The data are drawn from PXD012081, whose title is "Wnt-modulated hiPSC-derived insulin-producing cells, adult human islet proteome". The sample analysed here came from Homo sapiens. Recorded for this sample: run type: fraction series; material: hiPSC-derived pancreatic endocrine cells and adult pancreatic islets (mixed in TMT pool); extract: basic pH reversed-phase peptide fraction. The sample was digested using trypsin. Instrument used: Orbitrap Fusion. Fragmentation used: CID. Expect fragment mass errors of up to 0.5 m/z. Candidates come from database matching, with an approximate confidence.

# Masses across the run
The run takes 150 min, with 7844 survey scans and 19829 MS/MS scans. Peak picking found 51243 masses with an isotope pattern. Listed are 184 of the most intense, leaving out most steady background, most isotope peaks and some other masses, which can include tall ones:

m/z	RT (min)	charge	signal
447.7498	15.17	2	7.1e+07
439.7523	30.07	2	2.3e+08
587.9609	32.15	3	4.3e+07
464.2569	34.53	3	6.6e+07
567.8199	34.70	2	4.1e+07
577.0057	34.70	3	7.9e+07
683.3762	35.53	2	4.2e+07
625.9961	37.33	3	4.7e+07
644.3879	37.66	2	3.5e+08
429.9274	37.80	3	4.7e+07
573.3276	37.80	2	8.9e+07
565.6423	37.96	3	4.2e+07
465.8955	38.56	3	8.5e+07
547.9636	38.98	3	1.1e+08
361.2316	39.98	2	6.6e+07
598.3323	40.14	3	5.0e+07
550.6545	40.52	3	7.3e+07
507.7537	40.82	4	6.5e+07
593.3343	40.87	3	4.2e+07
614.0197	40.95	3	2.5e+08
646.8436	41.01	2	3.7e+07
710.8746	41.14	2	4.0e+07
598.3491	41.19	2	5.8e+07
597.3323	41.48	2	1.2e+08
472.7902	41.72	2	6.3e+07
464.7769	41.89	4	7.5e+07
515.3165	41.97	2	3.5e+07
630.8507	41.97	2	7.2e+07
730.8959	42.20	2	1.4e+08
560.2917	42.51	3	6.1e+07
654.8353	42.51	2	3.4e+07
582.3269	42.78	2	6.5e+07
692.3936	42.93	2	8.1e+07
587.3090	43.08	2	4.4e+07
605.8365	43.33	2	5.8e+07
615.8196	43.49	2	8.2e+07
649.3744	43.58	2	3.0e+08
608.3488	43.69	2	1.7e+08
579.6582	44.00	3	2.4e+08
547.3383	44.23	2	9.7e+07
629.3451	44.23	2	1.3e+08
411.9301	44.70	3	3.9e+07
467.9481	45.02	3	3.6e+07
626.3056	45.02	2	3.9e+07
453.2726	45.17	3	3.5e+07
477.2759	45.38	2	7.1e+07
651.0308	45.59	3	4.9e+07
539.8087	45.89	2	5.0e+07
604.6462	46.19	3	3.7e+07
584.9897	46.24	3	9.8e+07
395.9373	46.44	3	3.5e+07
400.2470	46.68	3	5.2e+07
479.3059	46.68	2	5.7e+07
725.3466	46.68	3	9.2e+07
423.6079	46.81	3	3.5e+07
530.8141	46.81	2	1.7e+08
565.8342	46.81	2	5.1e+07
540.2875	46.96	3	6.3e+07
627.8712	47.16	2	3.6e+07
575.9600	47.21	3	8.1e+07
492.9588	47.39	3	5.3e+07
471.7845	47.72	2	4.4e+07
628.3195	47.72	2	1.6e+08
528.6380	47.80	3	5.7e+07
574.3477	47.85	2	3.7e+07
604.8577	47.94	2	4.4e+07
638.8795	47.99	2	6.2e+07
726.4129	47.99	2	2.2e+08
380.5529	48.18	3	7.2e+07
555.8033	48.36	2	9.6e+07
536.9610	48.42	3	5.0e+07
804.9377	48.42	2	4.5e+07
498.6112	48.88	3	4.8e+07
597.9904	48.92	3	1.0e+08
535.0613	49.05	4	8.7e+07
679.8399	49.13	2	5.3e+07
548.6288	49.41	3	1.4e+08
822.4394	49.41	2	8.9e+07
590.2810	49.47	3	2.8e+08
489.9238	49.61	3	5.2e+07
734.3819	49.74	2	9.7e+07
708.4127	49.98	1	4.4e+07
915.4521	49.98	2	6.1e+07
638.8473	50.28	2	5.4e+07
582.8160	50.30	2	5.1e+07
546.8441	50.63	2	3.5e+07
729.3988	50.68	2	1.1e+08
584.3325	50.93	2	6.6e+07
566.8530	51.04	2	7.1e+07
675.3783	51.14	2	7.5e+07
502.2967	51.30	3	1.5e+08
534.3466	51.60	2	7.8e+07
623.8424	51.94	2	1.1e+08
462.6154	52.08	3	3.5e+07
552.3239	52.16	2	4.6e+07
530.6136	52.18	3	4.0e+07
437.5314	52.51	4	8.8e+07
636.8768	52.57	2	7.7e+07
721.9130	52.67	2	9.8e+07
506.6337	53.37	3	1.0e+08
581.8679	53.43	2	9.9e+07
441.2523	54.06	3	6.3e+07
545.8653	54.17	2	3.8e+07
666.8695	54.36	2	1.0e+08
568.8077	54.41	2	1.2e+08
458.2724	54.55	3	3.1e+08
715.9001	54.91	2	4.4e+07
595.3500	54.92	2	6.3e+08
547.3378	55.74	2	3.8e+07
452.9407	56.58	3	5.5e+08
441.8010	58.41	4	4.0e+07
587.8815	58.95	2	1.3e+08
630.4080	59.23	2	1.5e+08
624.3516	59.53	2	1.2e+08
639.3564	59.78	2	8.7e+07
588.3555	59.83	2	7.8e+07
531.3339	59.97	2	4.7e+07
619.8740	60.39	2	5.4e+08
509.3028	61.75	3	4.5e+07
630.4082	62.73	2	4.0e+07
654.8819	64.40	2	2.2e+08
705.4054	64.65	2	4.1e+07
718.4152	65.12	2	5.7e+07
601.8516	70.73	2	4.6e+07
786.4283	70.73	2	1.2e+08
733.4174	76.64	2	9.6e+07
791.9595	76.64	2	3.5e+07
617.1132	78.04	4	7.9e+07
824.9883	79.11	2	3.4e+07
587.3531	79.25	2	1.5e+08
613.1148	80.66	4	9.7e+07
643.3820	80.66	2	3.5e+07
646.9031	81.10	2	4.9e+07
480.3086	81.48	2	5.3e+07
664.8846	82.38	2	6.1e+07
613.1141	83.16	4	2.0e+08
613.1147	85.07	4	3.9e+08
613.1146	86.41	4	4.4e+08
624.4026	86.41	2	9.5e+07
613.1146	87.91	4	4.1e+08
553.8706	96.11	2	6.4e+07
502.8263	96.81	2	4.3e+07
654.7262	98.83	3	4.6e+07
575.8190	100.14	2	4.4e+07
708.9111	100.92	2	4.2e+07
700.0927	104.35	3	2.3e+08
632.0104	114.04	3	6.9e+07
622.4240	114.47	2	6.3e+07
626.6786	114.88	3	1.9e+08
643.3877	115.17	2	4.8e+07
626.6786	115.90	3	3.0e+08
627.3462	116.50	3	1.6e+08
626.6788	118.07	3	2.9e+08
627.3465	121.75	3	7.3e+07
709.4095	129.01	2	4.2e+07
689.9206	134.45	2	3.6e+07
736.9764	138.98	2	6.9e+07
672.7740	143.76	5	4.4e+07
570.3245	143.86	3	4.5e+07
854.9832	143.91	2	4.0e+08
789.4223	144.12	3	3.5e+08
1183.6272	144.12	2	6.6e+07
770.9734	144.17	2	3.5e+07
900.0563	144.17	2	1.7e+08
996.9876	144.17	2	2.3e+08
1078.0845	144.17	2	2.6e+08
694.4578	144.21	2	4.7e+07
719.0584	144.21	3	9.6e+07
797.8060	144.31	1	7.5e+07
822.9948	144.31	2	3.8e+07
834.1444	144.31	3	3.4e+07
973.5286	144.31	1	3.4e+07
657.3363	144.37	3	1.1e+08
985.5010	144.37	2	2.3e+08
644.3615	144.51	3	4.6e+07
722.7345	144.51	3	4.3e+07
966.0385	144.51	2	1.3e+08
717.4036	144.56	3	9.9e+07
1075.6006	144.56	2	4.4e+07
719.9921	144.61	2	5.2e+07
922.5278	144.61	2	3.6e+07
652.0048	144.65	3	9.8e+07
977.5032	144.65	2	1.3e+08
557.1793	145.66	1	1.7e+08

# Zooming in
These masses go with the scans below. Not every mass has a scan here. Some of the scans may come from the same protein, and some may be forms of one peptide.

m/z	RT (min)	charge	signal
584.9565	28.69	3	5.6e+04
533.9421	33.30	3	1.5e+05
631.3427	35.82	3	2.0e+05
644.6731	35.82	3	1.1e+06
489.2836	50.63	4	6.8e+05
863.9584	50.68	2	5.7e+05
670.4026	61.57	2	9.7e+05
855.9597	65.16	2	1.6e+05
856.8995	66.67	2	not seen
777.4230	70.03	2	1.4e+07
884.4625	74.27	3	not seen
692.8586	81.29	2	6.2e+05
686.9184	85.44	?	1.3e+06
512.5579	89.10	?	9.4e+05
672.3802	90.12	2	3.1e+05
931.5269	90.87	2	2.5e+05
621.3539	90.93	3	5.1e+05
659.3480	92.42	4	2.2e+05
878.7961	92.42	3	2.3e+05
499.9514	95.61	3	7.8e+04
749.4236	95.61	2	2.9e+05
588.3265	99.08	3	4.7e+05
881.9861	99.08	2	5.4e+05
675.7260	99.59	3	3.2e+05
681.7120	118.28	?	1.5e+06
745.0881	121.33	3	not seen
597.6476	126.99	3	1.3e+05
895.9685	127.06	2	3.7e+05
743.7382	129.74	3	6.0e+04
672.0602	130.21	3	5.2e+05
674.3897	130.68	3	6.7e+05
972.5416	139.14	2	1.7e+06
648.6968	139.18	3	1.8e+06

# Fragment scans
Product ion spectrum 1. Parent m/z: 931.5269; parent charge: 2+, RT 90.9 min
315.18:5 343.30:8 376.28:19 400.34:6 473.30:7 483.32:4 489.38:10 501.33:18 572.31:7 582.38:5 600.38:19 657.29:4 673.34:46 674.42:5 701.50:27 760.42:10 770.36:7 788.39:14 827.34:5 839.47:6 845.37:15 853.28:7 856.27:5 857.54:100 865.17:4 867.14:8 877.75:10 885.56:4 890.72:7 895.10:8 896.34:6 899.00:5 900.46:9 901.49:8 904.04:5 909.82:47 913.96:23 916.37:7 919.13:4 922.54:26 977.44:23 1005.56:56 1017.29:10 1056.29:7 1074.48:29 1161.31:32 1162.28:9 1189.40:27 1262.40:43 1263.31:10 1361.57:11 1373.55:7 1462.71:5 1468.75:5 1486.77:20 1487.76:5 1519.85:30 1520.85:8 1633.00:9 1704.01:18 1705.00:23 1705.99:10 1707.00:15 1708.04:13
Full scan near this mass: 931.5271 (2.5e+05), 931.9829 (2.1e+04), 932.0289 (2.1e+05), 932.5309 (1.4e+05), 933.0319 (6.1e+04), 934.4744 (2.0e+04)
Fragment assignments: 376.28 y1, 489.38 y2, 673.34 y4, 857.54 y6, 1017.29 y7, 1074.48 y8, 1161.31 y9, 1262.40 y10, 1361.57 y11, 1462.71 y12, 1519.85 y13, 343.30 b1, 400.34 b2, 501.33 b3, 600.38 b4, 701.50 b5, 788.39 b6, 845.37 b7, 1005.56 b8, 1189.40 b10, 1373.55 b12, 1486.77 b13, 839.47 y6-18, 483.32 b3-18, 582.38 b4-18, 770.36 b6-18, 827.34 b7-18, 1468.75 b13-18, 315.18 a1, 473.30 a3, 977.44 a8, 760.42 y5 or a6, 922.54 precursor-18(2+), 674.42 y4 iso1, 1162.28 y9 iso1, 1263.31 y10 iso1, 1487.76 b13 iso1, 1520.85 y13 iso1
Suggested sequence: [TMT6plex]-IGTVTSGC[Carbamidomethyl]PSPSLK[TMT6plex] (99%)
Source protein: Aminomethyltransferase, mitochondrial (AMT, P48728)

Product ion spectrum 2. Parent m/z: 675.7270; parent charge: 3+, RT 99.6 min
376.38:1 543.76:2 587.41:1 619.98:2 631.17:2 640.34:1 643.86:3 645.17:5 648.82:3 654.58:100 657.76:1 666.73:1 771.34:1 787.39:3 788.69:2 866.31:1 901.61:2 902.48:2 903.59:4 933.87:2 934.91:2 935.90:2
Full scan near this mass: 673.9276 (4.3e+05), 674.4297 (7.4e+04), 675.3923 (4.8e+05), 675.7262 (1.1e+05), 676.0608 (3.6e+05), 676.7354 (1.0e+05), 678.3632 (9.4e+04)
Fragment assignments: 787.39 y5, 654.58 b4-18
Suggested sequence: [TMT6plex]-SLIEVYM[Oxidation]RPLSNK[TMT6plex] with an M+1 precursor (35%); other (65%)
Source protein: Alpha-N-acetylgalactosaminidase (NAGA, P17050), if the peptide is right

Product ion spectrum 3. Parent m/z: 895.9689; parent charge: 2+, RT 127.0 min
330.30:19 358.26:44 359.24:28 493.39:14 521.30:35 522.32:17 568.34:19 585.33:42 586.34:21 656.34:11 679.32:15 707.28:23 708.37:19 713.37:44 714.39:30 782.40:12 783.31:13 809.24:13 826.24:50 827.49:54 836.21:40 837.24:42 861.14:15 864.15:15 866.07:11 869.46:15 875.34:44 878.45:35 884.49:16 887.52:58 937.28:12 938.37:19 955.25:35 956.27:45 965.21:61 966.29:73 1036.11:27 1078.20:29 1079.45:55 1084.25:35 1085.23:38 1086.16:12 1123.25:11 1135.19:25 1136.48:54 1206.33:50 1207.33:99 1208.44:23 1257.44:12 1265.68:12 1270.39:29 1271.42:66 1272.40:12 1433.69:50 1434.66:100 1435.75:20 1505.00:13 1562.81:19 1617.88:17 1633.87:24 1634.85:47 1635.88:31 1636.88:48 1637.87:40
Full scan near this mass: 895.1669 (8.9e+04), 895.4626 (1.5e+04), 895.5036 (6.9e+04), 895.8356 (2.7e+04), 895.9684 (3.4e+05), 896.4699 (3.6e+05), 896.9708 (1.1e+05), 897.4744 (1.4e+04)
Fragment assignments: 585.33 y5, 656.34 y6, 713.37 y7, 826.24 y8, 955.25 y9, 1084.25 y10, 1270.39 y11, 1433.69 y12, 358.26 b1, 521.30 b2, 707.28 b3, 836.21 b4, 965.21 b5, 1078.20 b6, 1135.19 b7, 1206.33 b8, 809.24 y8-17, 938.37 y9-17, 679.32 a3, 937.28 a5 or y9-18, 586.34 y5 iso1
Suggested sequence: [TMT6plex]-QYWEELGAPEALR (99%)
Source protein: DNA-directed RNA polymerase, mitochondrial (POLRMT, O00411)

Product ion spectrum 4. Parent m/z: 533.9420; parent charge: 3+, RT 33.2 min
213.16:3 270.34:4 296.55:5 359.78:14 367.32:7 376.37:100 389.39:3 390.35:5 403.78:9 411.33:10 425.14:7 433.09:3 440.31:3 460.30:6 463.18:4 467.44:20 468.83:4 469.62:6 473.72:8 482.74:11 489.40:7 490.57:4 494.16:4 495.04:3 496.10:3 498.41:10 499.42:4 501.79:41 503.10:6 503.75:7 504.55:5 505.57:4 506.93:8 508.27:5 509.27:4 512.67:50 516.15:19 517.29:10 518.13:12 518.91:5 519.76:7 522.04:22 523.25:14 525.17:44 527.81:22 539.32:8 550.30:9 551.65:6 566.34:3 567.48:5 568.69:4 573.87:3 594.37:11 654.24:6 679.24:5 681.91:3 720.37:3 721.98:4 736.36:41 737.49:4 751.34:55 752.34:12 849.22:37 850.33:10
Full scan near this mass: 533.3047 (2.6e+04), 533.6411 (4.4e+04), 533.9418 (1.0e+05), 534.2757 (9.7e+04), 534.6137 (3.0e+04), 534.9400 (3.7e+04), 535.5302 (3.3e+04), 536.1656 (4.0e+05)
Fragment assignments: 539.32 y5, 654.24 y6, 751.34 y7, 376.37 y7(2+), 679.24 b4, 736.36 b5, 849.22 b6, 473.72 b7(2+), 737.49 b5 iso1, 752.34 y7 iso1, 850.33 b6 iso1
Suggested sequence: [TMT6plex]-M[Oxidation]QSSGIPN[Deamidated]GGHIR (95%)
Source protein: E3 ubiquitin-protein ligase UBR4 (UBR4, Q5T4S7)

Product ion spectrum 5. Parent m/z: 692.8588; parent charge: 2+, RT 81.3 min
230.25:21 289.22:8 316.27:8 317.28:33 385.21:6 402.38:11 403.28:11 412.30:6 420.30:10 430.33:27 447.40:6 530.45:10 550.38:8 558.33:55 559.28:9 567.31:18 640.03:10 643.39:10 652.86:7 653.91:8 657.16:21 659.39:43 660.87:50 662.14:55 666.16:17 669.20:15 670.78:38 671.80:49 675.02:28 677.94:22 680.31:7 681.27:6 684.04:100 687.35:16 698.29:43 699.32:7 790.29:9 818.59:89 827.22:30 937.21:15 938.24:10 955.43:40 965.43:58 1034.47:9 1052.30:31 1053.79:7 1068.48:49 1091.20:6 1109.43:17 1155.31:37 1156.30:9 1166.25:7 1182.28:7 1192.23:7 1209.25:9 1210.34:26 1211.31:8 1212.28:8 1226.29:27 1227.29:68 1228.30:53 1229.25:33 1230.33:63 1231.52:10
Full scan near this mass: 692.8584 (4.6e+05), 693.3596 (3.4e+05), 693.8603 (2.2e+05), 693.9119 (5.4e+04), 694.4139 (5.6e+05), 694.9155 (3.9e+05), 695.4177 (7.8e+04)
Fragment assignments: 420.30 y4, 567.31 y5, 698.29 y6, 827.22 y7, 955.43 y8, 1068.48 y9, 317.28 b1, 430.33 b2, 558.33 b3, 687.35 b4, 818.59 b5, 965.43 b6, 1052.30 b7, 1109.43 b8, 1210.34 b9, 316.27 y3-17, 403.28 y4-17, 680.31 y6-18, 412.30 b2-18, 669.20 b4-18, 1034.47 b7-18, 289.22 a1, 402.38 a2, 530.45 a3, 659.39 a4, 684.04 precursor-18(2+), 559.28 b3 iso1, 699.32 y6 iso1, 1211.31 b9 iso1
Suggested sequence: [TMT6plex]-SLQEMFSGTR (99%)
Source protein: DNA-directed RNA polymerase, mitochondrial (POLRMT, O00411)

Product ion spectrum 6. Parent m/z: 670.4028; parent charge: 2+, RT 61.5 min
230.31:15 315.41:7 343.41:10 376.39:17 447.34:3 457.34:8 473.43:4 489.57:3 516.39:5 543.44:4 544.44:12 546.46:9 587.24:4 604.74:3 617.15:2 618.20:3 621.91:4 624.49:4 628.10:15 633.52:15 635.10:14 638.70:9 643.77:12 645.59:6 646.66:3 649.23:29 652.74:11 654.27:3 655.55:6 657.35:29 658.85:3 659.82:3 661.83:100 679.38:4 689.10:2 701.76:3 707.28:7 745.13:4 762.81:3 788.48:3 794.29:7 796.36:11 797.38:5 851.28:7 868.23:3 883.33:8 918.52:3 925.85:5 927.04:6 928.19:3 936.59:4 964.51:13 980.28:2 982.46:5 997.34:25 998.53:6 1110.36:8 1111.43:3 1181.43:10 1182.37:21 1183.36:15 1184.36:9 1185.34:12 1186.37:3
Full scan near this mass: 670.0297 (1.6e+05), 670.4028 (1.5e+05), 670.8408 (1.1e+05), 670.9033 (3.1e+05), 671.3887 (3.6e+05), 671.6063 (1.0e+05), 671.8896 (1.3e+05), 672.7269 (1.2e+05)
Fragment assignments: 376.39 y1, 489.57 y2, 546.46 y3, 633.52 y4, 796.36 y5, 883.33 y6, 343.41 b1, 457.34 b2, 544.44 b3, 707.28 b4, 794.29 b5, 964.51 b7, 315.41 a1, 516.39 a3, 936.59 a7, 661.83 precursor-18(2+), 797.38 y5 iso1
Suggested sequence: [TMT6plex]-INSYSGIK[TMT6plex] (99%)
Source protein: Ferry endosomal RAB5 effector complex subunit 3 (FERRY3, Q9NQ89)

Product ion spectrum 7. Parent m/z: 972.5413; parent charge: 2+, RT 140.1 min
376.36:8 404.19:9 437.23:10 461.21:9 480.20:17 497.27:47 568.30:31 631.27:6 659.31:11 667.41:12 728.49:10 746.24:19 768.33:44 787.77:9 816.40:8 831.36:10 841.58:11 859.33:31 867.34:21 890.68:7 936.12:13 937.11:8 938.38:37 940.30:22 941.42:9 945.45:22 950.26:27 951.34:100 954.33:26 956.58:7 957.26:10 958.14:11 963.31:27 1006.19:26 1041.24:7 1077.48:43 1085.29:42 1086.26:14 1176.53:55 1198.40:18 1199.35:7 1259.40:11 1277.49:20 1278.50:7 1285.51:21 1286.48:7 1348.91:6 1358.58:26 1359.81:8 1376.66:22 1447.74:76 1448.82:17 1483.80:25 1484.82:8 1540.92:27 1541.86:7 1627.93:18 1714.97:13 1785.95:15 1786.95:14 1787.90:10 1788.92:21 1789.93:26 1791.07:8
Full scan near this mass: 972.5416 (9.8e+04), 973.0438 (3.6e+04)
Fragment assignments: 497.27 y5, 568.30 y6, 667.41 y7, 768.33 y8, 867.34 y9, 938.38 y10, 1085.29 y11, 1198.40 y12, 1285.51 y13, 1483.80 y15, 1540.92 y16, 1627.93 y17, 404.19 b2, 461.21 b3, 659.31 b5, 746.24 b6, 859.33 b7, 1006.19 b8, 1077.48 b9, 1176.53 b10, 1277.49 b11, 1376.66 b12, 1447.74 b13, 480.20 y5-17, 1358.58 b12-18, 631.27 a5, 831.36 a7, 963.31 precursor-18(2+), 1086.26 y11 iso1, 1199.35 y12 iso1, 1278.50 b11 iso1, 1286.48 y13 iso1, 1448.82 b13 iso1, 1484.82 y15 iso1, 1541.86 y16 iso1
Suggested sequence: [TMT6plex]-SSGPTSLFAVTVAPPGAR (99%)
Source protein: Heterogeneous nuclear ribonucleoprotein U (HNRNPU, Q00839)

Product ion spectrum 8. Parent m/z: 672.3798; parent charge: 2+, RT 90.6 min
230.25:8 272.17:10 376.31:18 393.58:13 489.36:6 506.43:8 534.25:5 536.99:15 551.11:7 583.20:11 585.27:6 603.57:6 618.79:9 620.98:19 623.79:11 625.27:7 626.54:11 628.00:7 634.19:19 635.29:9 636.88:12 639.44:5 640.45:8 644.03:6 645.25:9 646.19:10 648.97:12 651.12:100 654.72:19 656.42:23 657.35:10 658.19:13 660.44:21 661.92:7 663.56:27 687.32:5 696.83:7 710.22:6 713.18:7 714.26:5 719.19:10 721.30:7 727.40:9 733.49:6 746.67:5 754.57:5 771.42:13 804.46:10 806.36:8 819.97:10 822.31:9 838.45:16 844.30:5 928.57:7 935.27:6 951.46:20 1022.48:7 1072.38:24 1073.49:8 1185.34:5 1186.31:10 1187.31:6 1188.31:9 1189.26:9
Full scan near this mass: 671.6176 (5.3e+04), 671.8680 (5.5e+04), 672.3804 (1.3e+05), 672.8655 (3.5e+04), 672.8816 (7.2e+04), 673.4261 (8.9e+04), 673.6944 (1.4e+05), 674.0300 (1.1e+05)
Fragment assignments: 710.22 y6, 838.45 y7, 951.46 y8, 506.43 b2, 634.19 b3, 721.30 b4, 822.31 b5, 1022.48 b7, 804.46 b5-18, 663.56 precursor-18(2+), 635.29 b3 iso1
Suggested sequence: [TMT6plex]-YLQSTISFR (99%)
Source protein: DNA topoisomerase 3-beta-1 (TOP3B, O95985)

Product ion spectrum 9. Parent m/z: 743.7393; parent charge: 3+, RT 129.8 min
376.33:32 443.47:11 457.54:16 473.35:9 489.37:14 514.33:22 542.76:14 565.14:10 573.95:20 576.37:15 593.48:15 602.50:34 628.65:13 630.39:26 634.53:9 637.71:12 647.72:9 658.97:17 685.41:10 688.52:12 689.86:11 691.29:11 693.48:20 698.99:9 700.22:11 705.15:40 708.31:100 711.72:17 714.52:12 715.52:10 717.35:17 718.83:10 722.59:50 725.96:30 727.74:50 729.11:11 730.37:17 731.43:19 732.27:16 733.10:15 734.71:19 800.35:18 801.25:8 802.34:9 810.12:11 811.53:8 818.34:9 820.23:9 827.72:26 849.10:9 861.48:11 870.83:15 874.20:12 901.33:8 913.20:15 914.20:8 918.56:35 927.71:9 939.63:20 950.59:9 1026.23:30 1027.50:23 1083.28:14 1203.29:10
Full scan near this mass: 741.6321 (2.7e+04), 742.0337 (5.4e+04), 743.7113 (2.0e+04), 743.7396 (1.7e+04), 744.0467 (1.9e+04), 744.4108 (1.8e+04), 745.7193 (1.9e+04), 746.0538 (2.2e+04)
Fragment assignments: 376.33 y1, 489.37 y2, 576.37 y3, 573.95 y8(2+), 602.50 y9(2+), 658.97 y10(2+), 874.20 y13(2+), 630.39 b4, 827.72 b13(2+), 927.71 b15(2+), 918.56 b15-18(2+), 705.15 b11(2+) or y4
Suggested sequence: [TMT6plex]-VGPM[Oxidation]PWLGPQTDESIK[TMT6plex] (99%)
Source protein: Ferrochelatase, mitochondrial (FECH, P22830)

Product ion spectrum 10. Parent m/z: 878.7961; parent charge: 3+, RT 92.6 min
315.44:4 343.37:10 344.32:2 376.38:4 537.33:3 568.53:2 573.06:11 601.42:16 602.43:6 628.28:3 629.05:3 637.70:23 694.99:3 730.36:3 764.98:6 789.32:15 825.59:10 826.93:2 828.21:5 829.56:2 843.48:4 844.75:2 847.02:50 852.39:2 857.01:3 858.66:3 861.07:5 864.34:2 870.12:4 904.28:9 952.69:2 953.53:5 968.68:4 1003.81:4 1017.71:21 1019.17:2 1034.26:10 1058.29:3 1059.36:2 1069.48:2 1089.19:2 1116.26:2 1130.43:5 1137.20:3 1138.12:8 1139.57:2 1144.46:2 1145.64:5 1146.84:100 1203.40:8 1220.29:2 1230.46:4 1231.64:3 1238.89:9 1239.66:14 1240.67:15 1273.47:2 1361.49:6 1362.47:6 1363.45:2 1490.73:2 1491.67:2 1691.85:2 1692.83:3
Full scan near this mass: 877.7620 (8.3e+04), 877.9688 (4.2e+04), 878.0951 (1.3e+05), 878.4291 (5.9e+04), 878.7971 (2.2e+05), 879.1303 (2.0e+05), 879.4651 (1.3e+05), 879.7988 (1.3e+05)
Fragment assignments: 376.38 y1, 601.42 y3, 730.36 y4, 573.06 y6(2+), 637.70 y7(2+), 694.99 y8(2+), 789.32 y10(2+), 904.28 y12(2+), 968.68 y13(2+), 1034.26 y14(2+), 1146.84 y16(2+), 343.37 b1, 828.21 b5, 1361.49 b10, 1490.73 b11, 1017.71 b14(2+), 602.43 y3 iso1, 1362.47 b10 iso1, 1491.67 b11 iso1
Suggested sequence: [TMT6plex]-LPQMETEGMDEGK[TMT6plex]EPQK[TMT6plex] (99%)
Source protein: E3 ubiquitin-protein ligase UBR4 (UBR4, Q5T4S7)

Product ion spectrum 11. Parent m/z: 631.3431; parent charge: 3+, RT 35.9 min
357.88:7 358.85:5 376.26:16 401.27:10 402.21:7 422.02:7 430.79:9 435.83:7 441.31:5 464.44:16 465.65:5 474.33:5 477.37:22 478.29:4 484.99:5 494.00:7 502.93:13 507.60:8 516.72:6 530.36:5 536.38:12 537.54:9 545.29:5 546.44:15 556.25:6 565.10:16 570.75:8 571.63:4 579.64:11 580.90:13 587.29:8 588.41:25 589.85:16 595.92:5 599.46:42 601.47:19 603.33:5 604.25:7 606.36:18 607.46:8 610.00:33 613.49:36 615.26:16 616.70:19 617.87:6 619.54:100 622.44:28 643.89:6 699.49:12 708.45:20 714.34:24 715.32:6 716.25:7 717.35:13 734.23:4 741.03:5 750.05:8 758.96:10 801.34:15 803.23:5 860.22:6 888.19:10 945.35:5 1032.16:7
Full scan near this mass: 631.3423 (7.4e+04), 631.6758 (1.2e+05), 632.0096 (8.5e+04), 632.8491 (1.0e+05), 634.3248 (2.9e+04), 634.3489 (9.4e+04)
Fragment assignments: none
Suggested sequence: none found

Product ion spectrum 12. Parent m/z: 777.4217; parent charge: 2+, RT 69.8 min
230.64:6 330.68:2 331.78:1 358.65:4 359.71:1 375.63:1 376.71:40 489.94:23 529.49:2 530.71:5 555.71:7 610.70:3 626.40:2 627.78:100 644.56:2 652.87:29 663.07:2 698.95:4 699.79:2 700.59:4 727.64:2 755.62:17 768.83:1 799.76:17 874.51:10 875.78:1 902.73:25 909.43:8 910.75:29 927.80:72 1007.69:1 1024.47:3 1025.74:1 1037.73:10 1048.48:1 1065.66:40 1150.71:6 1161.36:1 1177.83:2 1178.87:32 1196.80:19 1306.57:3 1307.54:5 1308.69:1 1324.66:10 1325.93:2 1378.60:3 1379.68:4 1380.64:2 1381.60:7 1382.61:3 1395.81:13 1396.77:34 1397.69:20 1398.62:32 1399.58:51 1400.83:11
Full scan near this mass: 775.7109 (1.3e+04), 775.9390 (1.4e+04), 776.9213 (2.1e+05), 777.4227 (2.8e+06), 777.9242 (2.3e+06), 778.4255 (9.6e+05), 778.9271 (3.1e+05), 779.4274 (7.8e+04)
Fragment assignments: none
Suggested sequence: unassigned

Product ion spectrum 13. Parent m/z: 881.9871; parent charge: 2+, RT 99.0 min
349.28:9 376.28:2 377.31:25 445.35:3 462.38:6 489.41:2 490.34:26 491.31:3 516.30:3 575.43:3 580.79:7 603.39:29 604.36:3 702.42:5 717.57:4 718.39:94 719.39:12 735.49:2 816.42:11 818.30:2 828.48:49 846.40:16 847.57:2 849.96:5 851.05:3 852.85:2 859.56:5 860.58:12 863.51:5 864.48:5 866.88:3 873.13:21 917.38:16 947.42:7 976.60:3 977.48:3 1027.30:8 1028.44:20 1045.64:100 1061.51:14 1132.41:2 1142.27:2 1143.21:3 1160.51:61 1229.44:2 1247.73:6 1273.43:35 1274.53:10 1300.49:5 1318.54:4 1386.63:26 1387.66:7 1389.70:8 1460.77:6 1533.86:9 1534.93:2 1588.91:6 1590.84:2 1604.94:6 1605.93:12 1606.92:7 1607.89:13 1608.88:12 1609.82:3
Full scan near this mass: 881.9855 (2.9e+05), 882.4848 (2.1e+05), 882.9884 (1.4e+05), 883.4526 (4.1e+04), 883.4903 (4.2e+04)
Fragment assignments: 516.30 y5, 702.42 y7, 816.42 y8, 917.38 y9, 1045.64 y10, 1160.51 y11, 580.79 y11(2+), 1273.43 y12, 1386.63 y13, 377.31 b1, 490.34 b2, 603.39 b3, 718.39 b4, 846.40 b5, 947.42 b6, 1061.51 b7, 1247.73 b9, 1318.54 b10, 1389.70 b11, 1460.77 b12, 1588.91 b13, 1028.44 y10-17, 828.48 b5-18, 349.28 a1, 462.38 a2, 575.43 a3, 873.13 precursor-18(2+), 491.31 b2 iso1, 604.36 b3 iso1, 719.39 b4 iso1, 847.57 b5 iso1, 1274.53 y12 iso1, 1387.66 y13 iso1
Suggested sequence: [TMT6plex]-FILDQTNVSAAAQR (99%)
Source protein: Heterogeneous nuclear ribonucleoprotein U (HNRNPU, Q00839)

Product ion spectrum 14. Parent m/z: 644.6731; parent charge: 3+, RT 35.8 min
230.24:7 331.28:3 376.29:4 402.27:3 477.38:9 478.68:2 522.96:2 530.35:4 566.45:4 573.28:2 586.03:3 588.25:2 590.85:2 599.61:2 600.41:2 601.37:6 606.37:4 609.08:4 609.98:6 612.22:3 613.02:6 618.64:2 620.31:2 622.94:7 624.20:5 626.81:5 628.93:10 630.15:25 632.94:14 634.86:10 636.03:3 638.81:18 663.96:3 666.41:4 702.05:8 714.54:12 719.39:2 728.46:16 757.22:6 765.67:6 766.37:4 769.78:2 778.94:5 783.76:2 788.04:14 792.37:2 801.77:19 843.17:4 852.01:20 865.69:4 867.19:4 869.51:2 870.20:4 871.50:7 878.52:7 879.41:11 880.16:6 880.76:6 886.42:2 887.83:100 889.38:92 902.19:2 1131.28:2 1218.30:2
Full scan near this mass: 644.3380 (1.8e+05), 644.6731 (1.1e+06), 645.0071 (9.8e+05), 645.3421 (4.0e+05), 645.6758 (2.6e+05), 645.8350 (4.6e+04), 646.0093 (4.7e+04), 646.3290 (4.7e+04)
Fragment assignments: 376.29 y1, 477.38 y2, 522.96 y8(2+), 566.45 y9(2+), 609.98 y10(2+), 666.41 y11(2+), 702.05 y12(2+), 331.28 b1, 402.27 b2, 530.35 b3, 601.37 b4, 714.54 b5, 728.46 b13(2+), 778.94 b14(2+), 801.77 y14(2+) or b6, 638.81 precursor-18(3+)
Suggested sequence: [TMT6plex]-TAQALSSGSGSQETK[TMT6plex] plus a sodium ion in place of a proton (+21.982 Da), site not determined (90%)
Source protein: Serine/threonine-protein kinase OSR1 (OXSR1, O95747)

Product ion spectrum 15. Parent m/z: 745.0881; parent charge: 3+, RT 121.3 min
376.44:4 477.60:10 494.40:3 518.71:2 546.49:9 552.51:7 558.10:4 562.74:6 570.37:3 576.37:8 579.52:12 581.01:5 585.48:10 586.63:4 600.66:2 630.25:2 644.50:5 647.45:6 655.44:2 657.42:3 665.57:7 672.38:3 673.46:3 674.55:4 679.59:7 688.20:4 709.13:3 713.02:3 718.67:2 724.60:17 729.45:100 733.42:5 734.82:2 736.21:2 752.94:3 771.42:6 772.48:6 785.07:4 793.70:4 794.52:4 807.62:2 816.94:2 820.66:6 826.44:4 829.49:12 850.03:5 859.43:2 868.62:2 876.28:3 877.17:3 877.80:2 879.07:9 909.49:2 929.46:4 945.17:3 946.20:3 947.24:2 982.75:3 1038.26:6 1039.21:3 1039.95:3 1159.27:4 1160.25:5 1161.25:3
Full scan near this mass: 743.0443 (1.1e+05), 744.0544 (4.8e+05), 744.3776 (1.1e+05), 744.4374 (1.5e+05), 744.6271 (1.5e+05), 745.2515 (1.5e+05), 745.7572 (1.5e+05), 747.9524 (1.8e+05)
Fragment assignments: 376.44 y1, 477.60 y2, 576.37 y3, 647.45 y4, 829.49 b12(2+), 879.07 b13(2+), 579.52 b3-18
Suggested sequence: [TMT6plex]-NRPEFLQGWQTAVTK[TMT6plex] (99%)
Source protein: Sentrin-specific protease 5 (SENP5, Q96HI0)

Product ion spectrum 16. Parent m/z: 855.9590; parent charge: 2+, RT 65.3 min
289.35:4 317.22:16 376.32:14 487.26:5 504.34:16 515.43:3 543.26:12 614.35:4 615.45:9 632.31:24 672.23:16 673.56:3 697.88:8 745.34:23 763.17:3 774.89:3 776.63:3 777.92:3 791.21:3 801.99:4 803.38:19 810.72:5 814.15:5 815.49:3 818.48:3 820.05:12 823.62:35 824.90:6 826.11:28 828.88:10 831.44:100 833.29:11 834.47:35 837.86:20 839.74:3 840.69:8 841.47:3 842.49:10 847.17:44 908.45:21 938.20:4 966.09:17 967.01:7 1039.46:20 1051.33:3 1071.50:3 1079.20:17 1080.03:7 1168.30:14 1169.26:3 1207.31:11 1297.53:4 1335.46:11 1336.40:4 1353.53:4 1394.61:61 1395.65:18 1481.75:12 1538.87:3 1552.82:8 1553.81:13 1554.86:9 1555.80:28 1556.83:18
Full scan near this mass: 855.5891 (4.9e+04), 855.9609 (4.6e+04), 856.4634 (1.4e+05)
Fragment assignments: 376.32 y1, 504.34 y2, 632.31 y3, 745.34 y4, 908.45 y5, 1039.46 y6, 1168.30 y7, 1297.53 y8, 1394.61 y9, 697.88 y9(2+), 317.22 b1, 543.26 b3, 672.23 b4, 803.38 b5, 1079.20 b7, 1207.31 b8, 1335.46 b9, 487.26 y2-17, 614.35 y3-18, 847.17 precursor-18(2+), 1080.03 b7 iso1, 1169.26 y7 iso1, 1336.40 b9 iso1, 1395.65 y9 iso1
Suggested sequence: [TMT6plex]-SPEEMYIQQK[TMT6plex] (99%)
Source protein: Beta-catenin-interacting protein 1 (CTNNBIP1, Q9NSA3)

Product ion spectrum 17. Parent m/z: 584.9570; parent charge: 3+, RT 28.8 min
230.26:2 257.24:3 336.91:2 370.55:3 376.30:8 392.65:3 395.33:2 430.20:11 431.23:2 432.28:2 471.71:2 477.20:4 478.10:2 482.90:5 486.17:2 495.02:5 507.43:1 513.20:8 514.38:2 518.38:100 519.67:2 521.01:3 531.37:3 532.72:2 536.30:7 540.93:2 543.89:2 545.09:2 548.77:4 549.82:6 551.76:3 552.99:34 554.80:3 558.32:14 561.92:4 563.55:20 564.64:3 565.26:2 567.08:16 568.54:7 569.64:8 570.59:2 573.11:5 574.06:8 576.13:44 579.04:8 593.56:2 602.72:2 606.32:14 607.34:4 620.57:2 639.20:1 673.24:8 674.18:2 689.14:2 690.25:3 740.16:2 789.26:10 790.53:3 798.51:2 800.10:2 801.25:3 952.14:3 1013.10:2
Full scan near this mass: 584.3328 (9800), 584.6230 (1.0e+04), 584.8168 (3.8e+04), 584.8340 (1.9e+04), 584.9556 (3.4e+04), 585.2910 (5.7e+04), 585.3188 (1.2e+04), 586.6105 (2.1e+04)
Fragment assignments: 376.30 y1, 513.20 y2, 673.24 y3, 801.25 y4, 576.13 b3, 690.25 b4, 789.26 b5, 514.38 y2 iso1, 674.18 y3 iso1
Suggested sequence: [TMT6plex]-C[Carbamidomethyl]GENVYQC[Carbamidomethyl]HK[TMT6plex] (99%)
Source protein: E3 ubiquitin-protein ligase UBR4 (UBR4, Q5T4S7)

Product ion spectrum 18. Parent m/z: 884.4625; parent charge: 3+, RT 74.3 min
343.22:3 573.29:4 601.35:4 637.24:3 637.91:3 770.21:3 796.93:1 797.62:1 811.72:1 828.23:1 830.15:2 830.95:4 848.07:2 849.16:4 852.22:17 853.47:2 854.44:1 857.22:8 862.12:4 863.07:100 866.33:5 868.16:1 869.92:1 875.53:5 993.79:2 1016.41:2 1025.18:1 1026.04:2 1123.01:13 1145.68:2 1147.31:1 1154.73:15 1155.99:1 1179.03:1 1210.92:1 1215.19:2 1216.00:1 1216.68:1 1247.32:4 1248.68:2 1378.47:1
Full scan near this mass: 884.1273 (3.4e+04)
Fragment assignments: 601.35 y3, 637.24 y7(2+), 1154.73 y16(2+), 770.21 y16(3+), 343.22 b1, 852.22 y11-18(2+), 1016.41 b14-18(2+)
Suggested sequence: [TMT6plex]-LPQMETEGM[Oxidation]DEGK[TMT6plex]EPQK[TMT6plex] with an M+1 precursor (60%); [TMT6plex]-LPQM[Oxidation]ETEGMDEGK[TMT6plex]EPQK[TMT6plex] with an M+1 precursor (10%); other (30%)
Positional isomers that this scan does not fully resolve.
Source protein: E3 ubiquitin-protein ligase UBR4 (UBR4, Q5T4S7), if the peptide is right

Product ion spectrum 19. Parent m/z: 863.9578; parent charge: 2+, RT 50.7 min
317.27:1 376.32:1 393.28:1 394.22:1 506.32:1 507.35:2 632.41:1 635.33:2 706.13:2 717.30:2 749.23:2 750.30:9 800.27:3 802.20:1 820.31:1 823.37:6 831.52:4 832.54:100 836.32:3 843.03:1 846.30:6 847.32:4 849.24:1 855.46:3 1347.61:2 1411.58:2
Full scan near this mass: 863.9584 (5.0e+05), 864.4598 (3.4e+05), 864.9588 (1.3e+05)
Against scan 16, this peptide measures about 16.00 Da heavier. Recurring here: scan 16's b1, y1 and y3.
Fragment assignments: 376.32 y1, 632.41 y3, 317.27 b1
Suggested sequence: [TMT6plex]-SPEEM[Oxidation]YIQQK[TMT6plex] (65%); [TMT6plex]-YQEAQEEIMK[TMT6plex] (10%); other (25%)
More than one sequence is compatible with the scan.
Source protein: Beta-catenin-interacting protein 1 (CTNNBIP1, Q9NSA3), if the peptide is right

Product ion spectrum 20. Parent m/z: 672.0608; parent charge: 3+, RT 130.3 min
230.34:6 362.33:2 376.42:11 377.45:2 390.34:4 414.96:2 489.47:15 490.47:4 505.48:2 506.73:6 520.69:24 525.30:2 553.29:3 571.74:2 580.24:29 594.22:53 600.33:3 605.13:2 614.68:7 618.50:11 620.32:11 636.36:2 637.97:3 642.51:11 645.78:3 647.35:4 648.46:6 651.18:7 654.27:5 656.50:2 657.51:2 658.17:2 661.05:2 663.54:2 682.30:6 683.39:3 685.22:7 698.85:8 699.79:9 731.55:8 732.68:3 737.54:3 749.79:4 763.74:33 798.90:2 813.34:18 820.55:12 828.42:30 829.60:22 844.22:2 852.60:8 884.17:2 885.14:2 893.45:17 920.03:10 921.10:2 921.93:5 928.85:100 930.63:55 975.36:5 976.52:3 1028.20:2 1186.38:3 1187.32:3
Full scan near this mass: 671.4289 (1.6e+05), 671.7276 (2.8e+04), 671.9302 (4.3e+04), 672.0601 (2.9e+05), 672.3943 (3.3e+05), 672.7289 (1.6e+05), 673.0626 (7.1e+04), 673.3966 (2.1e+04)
Fragment assignments: 376.42 y1, 489.47 y2, 618.50 y3, 731.55 y4, 414.96 y5(2+), 813.34 y9(2+), 390.34 b1, 553.29 b2, 682.30 b3, 520.69 b4(2+), 594.22 b5(2+), 642.51 b6(2+), 763.74 b8(2+), 362.33 a1, 525.30 a2, 377.45 y1 iso1, 490.47 y2 iso1, 683.39 b3 iso1, 732.68 y4 iso1
Suggested sequence: [TMT6plex]-C[Carbamidomethyl]YEK[TMT6plex]FPLELK[TMT6plex] (99%)
Source protein: Isoform 2 of LIM and senescent cell antigen-like-containing domain protein 2 (LIMS2, Q7Z4I7-2) (or a close relative)

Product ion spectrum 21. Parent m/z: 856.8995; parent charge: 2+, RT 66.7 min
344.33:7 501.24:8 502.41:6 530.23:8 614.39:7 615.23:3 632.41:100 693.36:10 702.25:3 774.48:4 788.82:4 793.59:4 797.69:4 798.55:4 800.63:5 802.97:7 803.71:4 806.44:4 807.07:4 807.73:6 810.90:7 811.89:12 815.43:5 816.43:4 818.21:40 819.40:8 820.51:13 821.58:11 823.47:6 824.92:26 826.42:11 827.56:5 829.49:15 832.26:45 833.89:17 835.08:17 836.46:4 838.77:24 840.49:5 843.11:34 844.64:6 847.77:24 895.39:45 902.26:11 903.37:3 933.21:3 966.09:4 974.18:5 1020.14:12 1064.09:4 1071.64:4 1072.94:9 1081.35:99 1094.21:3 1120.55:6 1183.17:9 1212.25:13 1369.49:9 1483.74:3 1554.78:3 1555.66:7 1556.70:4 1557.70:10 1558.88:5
Fragment assignments: 501.24 y5, 632.41 y6, 818.21 y8, 933.21 y9, 1020.14 y10, 1183.17 y11, 1369.49 y12, 530.23 b2, 693.36 b3, 895.39 b5, 1081.35 b7, 1212.25 b8, 847.77 precursor-18(2+), 819.40 y8 iso1
Suggested sequence: [TMT6plex]-NWYSDADMPASAR (99%)
Source protein: Intestinal-type alkaline phosphatase (ALPI, P09923)

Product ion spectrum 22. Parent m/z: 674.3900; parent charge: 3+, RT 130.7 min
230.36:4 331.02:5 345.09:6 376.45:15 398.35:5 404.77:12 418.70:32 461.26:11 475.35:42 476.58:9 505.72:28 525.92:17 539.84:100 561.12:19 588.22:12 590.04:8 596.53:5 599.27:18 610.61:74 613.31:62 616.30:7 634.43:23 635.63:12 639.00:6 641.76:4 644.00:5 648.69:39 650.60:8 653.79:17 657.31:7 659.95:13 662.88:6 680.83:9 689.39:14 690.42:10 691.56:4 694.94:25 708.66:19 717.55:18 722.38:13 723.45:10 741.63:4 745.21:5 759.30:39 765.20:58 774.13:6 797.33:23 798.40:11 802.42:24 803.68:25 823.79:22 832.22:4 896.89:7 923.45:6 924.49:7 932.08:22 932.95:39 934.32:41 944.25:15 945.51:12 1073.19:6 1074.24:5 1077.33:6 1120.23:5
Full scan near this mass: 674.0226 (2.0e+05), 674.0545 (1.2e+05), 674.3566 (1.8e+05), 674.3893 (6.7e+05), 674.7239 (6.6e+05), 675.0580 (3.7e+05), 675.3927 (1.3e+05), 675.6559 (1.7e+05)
Fragment assignments: 376.45 y1, 634.43 y3, 797.33 y4, 418.70 b3(2+), 613.31 b6(2+), 759.30 b8(2+), 823.79 b9(2+), 616.30 y3-18, 635.63 y3 iso1, 798.40 y4 iso1
Suggested sequence: [TMT6plex]-K[TMT6plex]TFLEFYEEK[TMT6plex] (99%)
Source protein: mRNA cap guanine-N(7) methyltransferase (RNMT, O43148)

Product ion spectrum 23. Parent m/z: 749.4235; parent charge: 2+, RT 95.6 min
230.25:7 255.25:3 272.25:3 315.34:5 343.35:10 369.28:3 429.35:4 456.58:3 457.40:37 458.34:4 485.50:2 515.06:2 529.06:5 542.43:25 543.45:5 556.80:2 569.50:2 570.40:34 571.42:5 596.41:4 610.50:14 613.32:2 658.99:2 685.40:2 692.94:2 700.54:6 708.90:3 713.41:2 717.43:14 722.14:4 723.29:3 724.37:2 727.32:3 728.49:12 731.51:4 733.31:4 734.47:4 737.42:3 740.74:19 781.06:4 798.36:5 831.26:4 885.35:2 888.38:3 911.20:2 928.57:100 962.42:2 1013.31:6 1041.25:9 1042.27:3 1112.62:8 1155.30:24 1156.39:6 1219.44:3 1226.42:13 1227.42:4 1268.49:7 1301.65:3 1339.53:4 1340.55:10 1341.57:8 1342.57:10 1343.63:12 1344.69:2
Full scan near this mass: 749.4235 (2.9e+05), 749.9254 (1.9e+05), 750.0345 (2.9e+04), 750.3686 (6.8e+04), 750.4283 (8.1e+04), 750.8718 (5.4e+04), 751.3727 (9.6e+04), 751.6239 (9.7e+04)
Fragment assignments: 272.25 y2, 613.32 y5, 700.54 y6, 831.26 y7, 928.57 y8, 1041.25 y9, 1155.30 y10, 343.35 b1, 457.40 b2, 570.40 b3, 798.36 b5, 885.35 b6, 1112.62 b8, 1226.42 b9, 255.25 y2-17, 369.28 y3-17, 596.41 y5-17, 315.34 a1, 429.35 a2, 542.43 a3, 740.74 precursor-18(2+), 458.34 b2 iso1, 571.42 b3 iso1, 1042.27 y9 iso1, 1156.39 y10 iso1, 1227.42 b9 iso1
Suggested sequence: [TMT6plex]-LNIPMSQVNPR (99%)
Source protein: Sodium/potassium-transporting ATPase subunit alpha-2 (ATP1A2, P50993)

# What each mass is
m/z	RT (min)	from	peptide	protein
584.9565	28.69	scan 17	[TMT6plex]-C[Carbamidomethyl]GENVYQC[Carbamidomethyl]HK[TMT6plex]	UBR4
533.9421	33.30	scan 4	[TMT6plex]-M[Oxidation]QSSGIPN[Deamidated]GGHIR	UBR4
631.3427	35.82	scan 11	unknown	-
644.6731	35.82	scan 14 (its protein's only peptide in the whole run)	[TMT6plex]-TAQALSSGSGSQETK[TMT6plex], carrying a sodium ion in place of a proton (+21.982 Da) at an undetermined site	OXSR1 (rests on one peptide)
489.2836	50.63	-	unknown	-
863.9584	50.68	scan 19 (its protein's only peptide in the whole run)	[TMT6plex]-SPEEM[Oxidation]YIQQK[TMT6plex] (uncertain)	CTNNBIP1, if the peptide is right (rests on one peptide)
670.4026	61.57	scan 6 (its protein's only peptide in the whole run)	[TMT6plex]-INSYSGIK[TMT6plex]	FERRY3 (rests on one peptide)
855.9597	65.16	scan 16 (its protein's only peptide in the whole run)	[TMT6plex]-SPEEMYIQQK[TMT6plex]	CTNNBIP1 (rests on one peptide)
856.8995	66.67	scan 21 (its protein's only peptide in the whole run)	[TMT6plex]-NWYSDADMPASAR	ALPI (rests on one peptide)
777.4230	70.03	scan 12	unknown	-
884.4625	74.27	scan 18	[TMT6plex]-LPQMETEGM[Oxidation]DEGK[TMT6plex]EPQK[TMT6plex] with an M+1 precursor (uncertain)	UBR4, if the peptide is right
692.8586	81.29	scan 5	[TMT6plex]-SLQEMFSGTR	POLRMT
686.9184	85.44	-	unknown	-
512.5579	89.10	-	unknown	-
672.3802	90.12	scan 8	[TMT6plex]-YLQSTISFR	TOP3B
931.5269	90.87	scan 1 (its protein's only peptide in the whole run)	[TMT6plex]-IGTVTSGC[Carbamidomethyl]PSPSLK[TMT6plex]	AMT (rests on one peptide)
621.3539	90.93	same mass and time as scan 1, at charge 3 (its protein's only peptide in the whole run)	[TMT6plex]-IGTVTSGC[Carbamidomethyl]PSPSLK[TMT6plex]	AMT (rests on one peptide)
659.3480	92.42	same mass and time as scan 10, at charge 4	[TMT6plex]-LPQMETEGMDEGK[TMT6plex]EPQK[TMT6plex]	UBR4
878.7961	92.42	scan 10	[TMT6plex]-LPQMETEGMDEGK[TMT6plex]EPQK[TMT6plex]	UBR4
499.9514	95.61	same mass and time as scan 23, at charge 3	[TMT6plex]-LNIPMSQVNPR	ATP1A2
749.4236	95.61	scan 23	[TMT6plex]-LNIPMSQVNPR	ATP1A2
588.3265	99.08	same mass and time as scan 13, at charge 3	[TMT6plex]-FILDQTNVSAAAQR	HNRNPU
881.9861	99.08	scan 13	[TMT6plex]-FILDQTNVSAAAQR	HNRNPU
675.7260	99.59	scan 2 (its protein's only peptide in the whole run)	[TMT6plex]-SLIEVYM[Oxidation]RPLSNK[TMT6plex] with an M+1 precursor (only a guess)	NAGA, if the peptide is right (rests on one peptide)
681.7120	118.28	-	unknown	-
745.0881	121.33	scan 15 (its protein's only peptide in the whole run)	[TMT6plex]-NRPEFLQGWQTAVTK[TMT6plex]	SENP5 (rests on one peptide)
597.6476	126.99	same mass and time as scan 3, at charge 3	[TMT6plex]-QYWEELGAPEALR	POLRMT
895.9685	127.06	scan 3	[TMT6plex]-QYWEELGAPEALR	POLRMT
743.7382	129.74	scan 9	[TMT6plex]-VGPM[Oxidation]PWLGPQTDESIK[TMT6plex]	FECH
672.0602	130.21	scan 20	[TMT6plex]-C[Carbamidomethyl]YEK[TMT6plex]FPLELK[TMT6plex]	LIMS2 (or a close relative)
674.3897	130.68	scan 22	[TMT6plex]-K[TMT6plex]TFLEFYEEK[TMT6plex]	RNMT
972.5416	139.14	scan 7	[TMT6plex]-SSGPTSLFAVTVAPPGAR	HNRNPU
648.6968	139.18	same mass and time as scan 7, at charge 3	[TMT6plex]-SSGPTSLFAVTVAPPGAR	HNRNPU

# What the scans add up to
- Scans 3 and 5: 2 peptides of DNA-directed RNA polymerase, mitochondrial (POLRMT, O00411). These scans cover residues 551-563 and 1039-1048 of its 1230 residues.
- Scans 4, 10 and 17: 3 peptides of E3 ubiquitin-protein ligase UBR4 (UBR4, Q5T4S7). These scans cover residues 2596-2612, 2741-2753 and 3677-3686 of its 5183 residues. Scan 18 may belong here too.
- Scans 7 and 13: 2 peptides of Heterogeneous nuclear ribonucleoprotein U (HNRNPU, Q00839). These scans cover residues 187-204 and 577-590 of its 825 residues.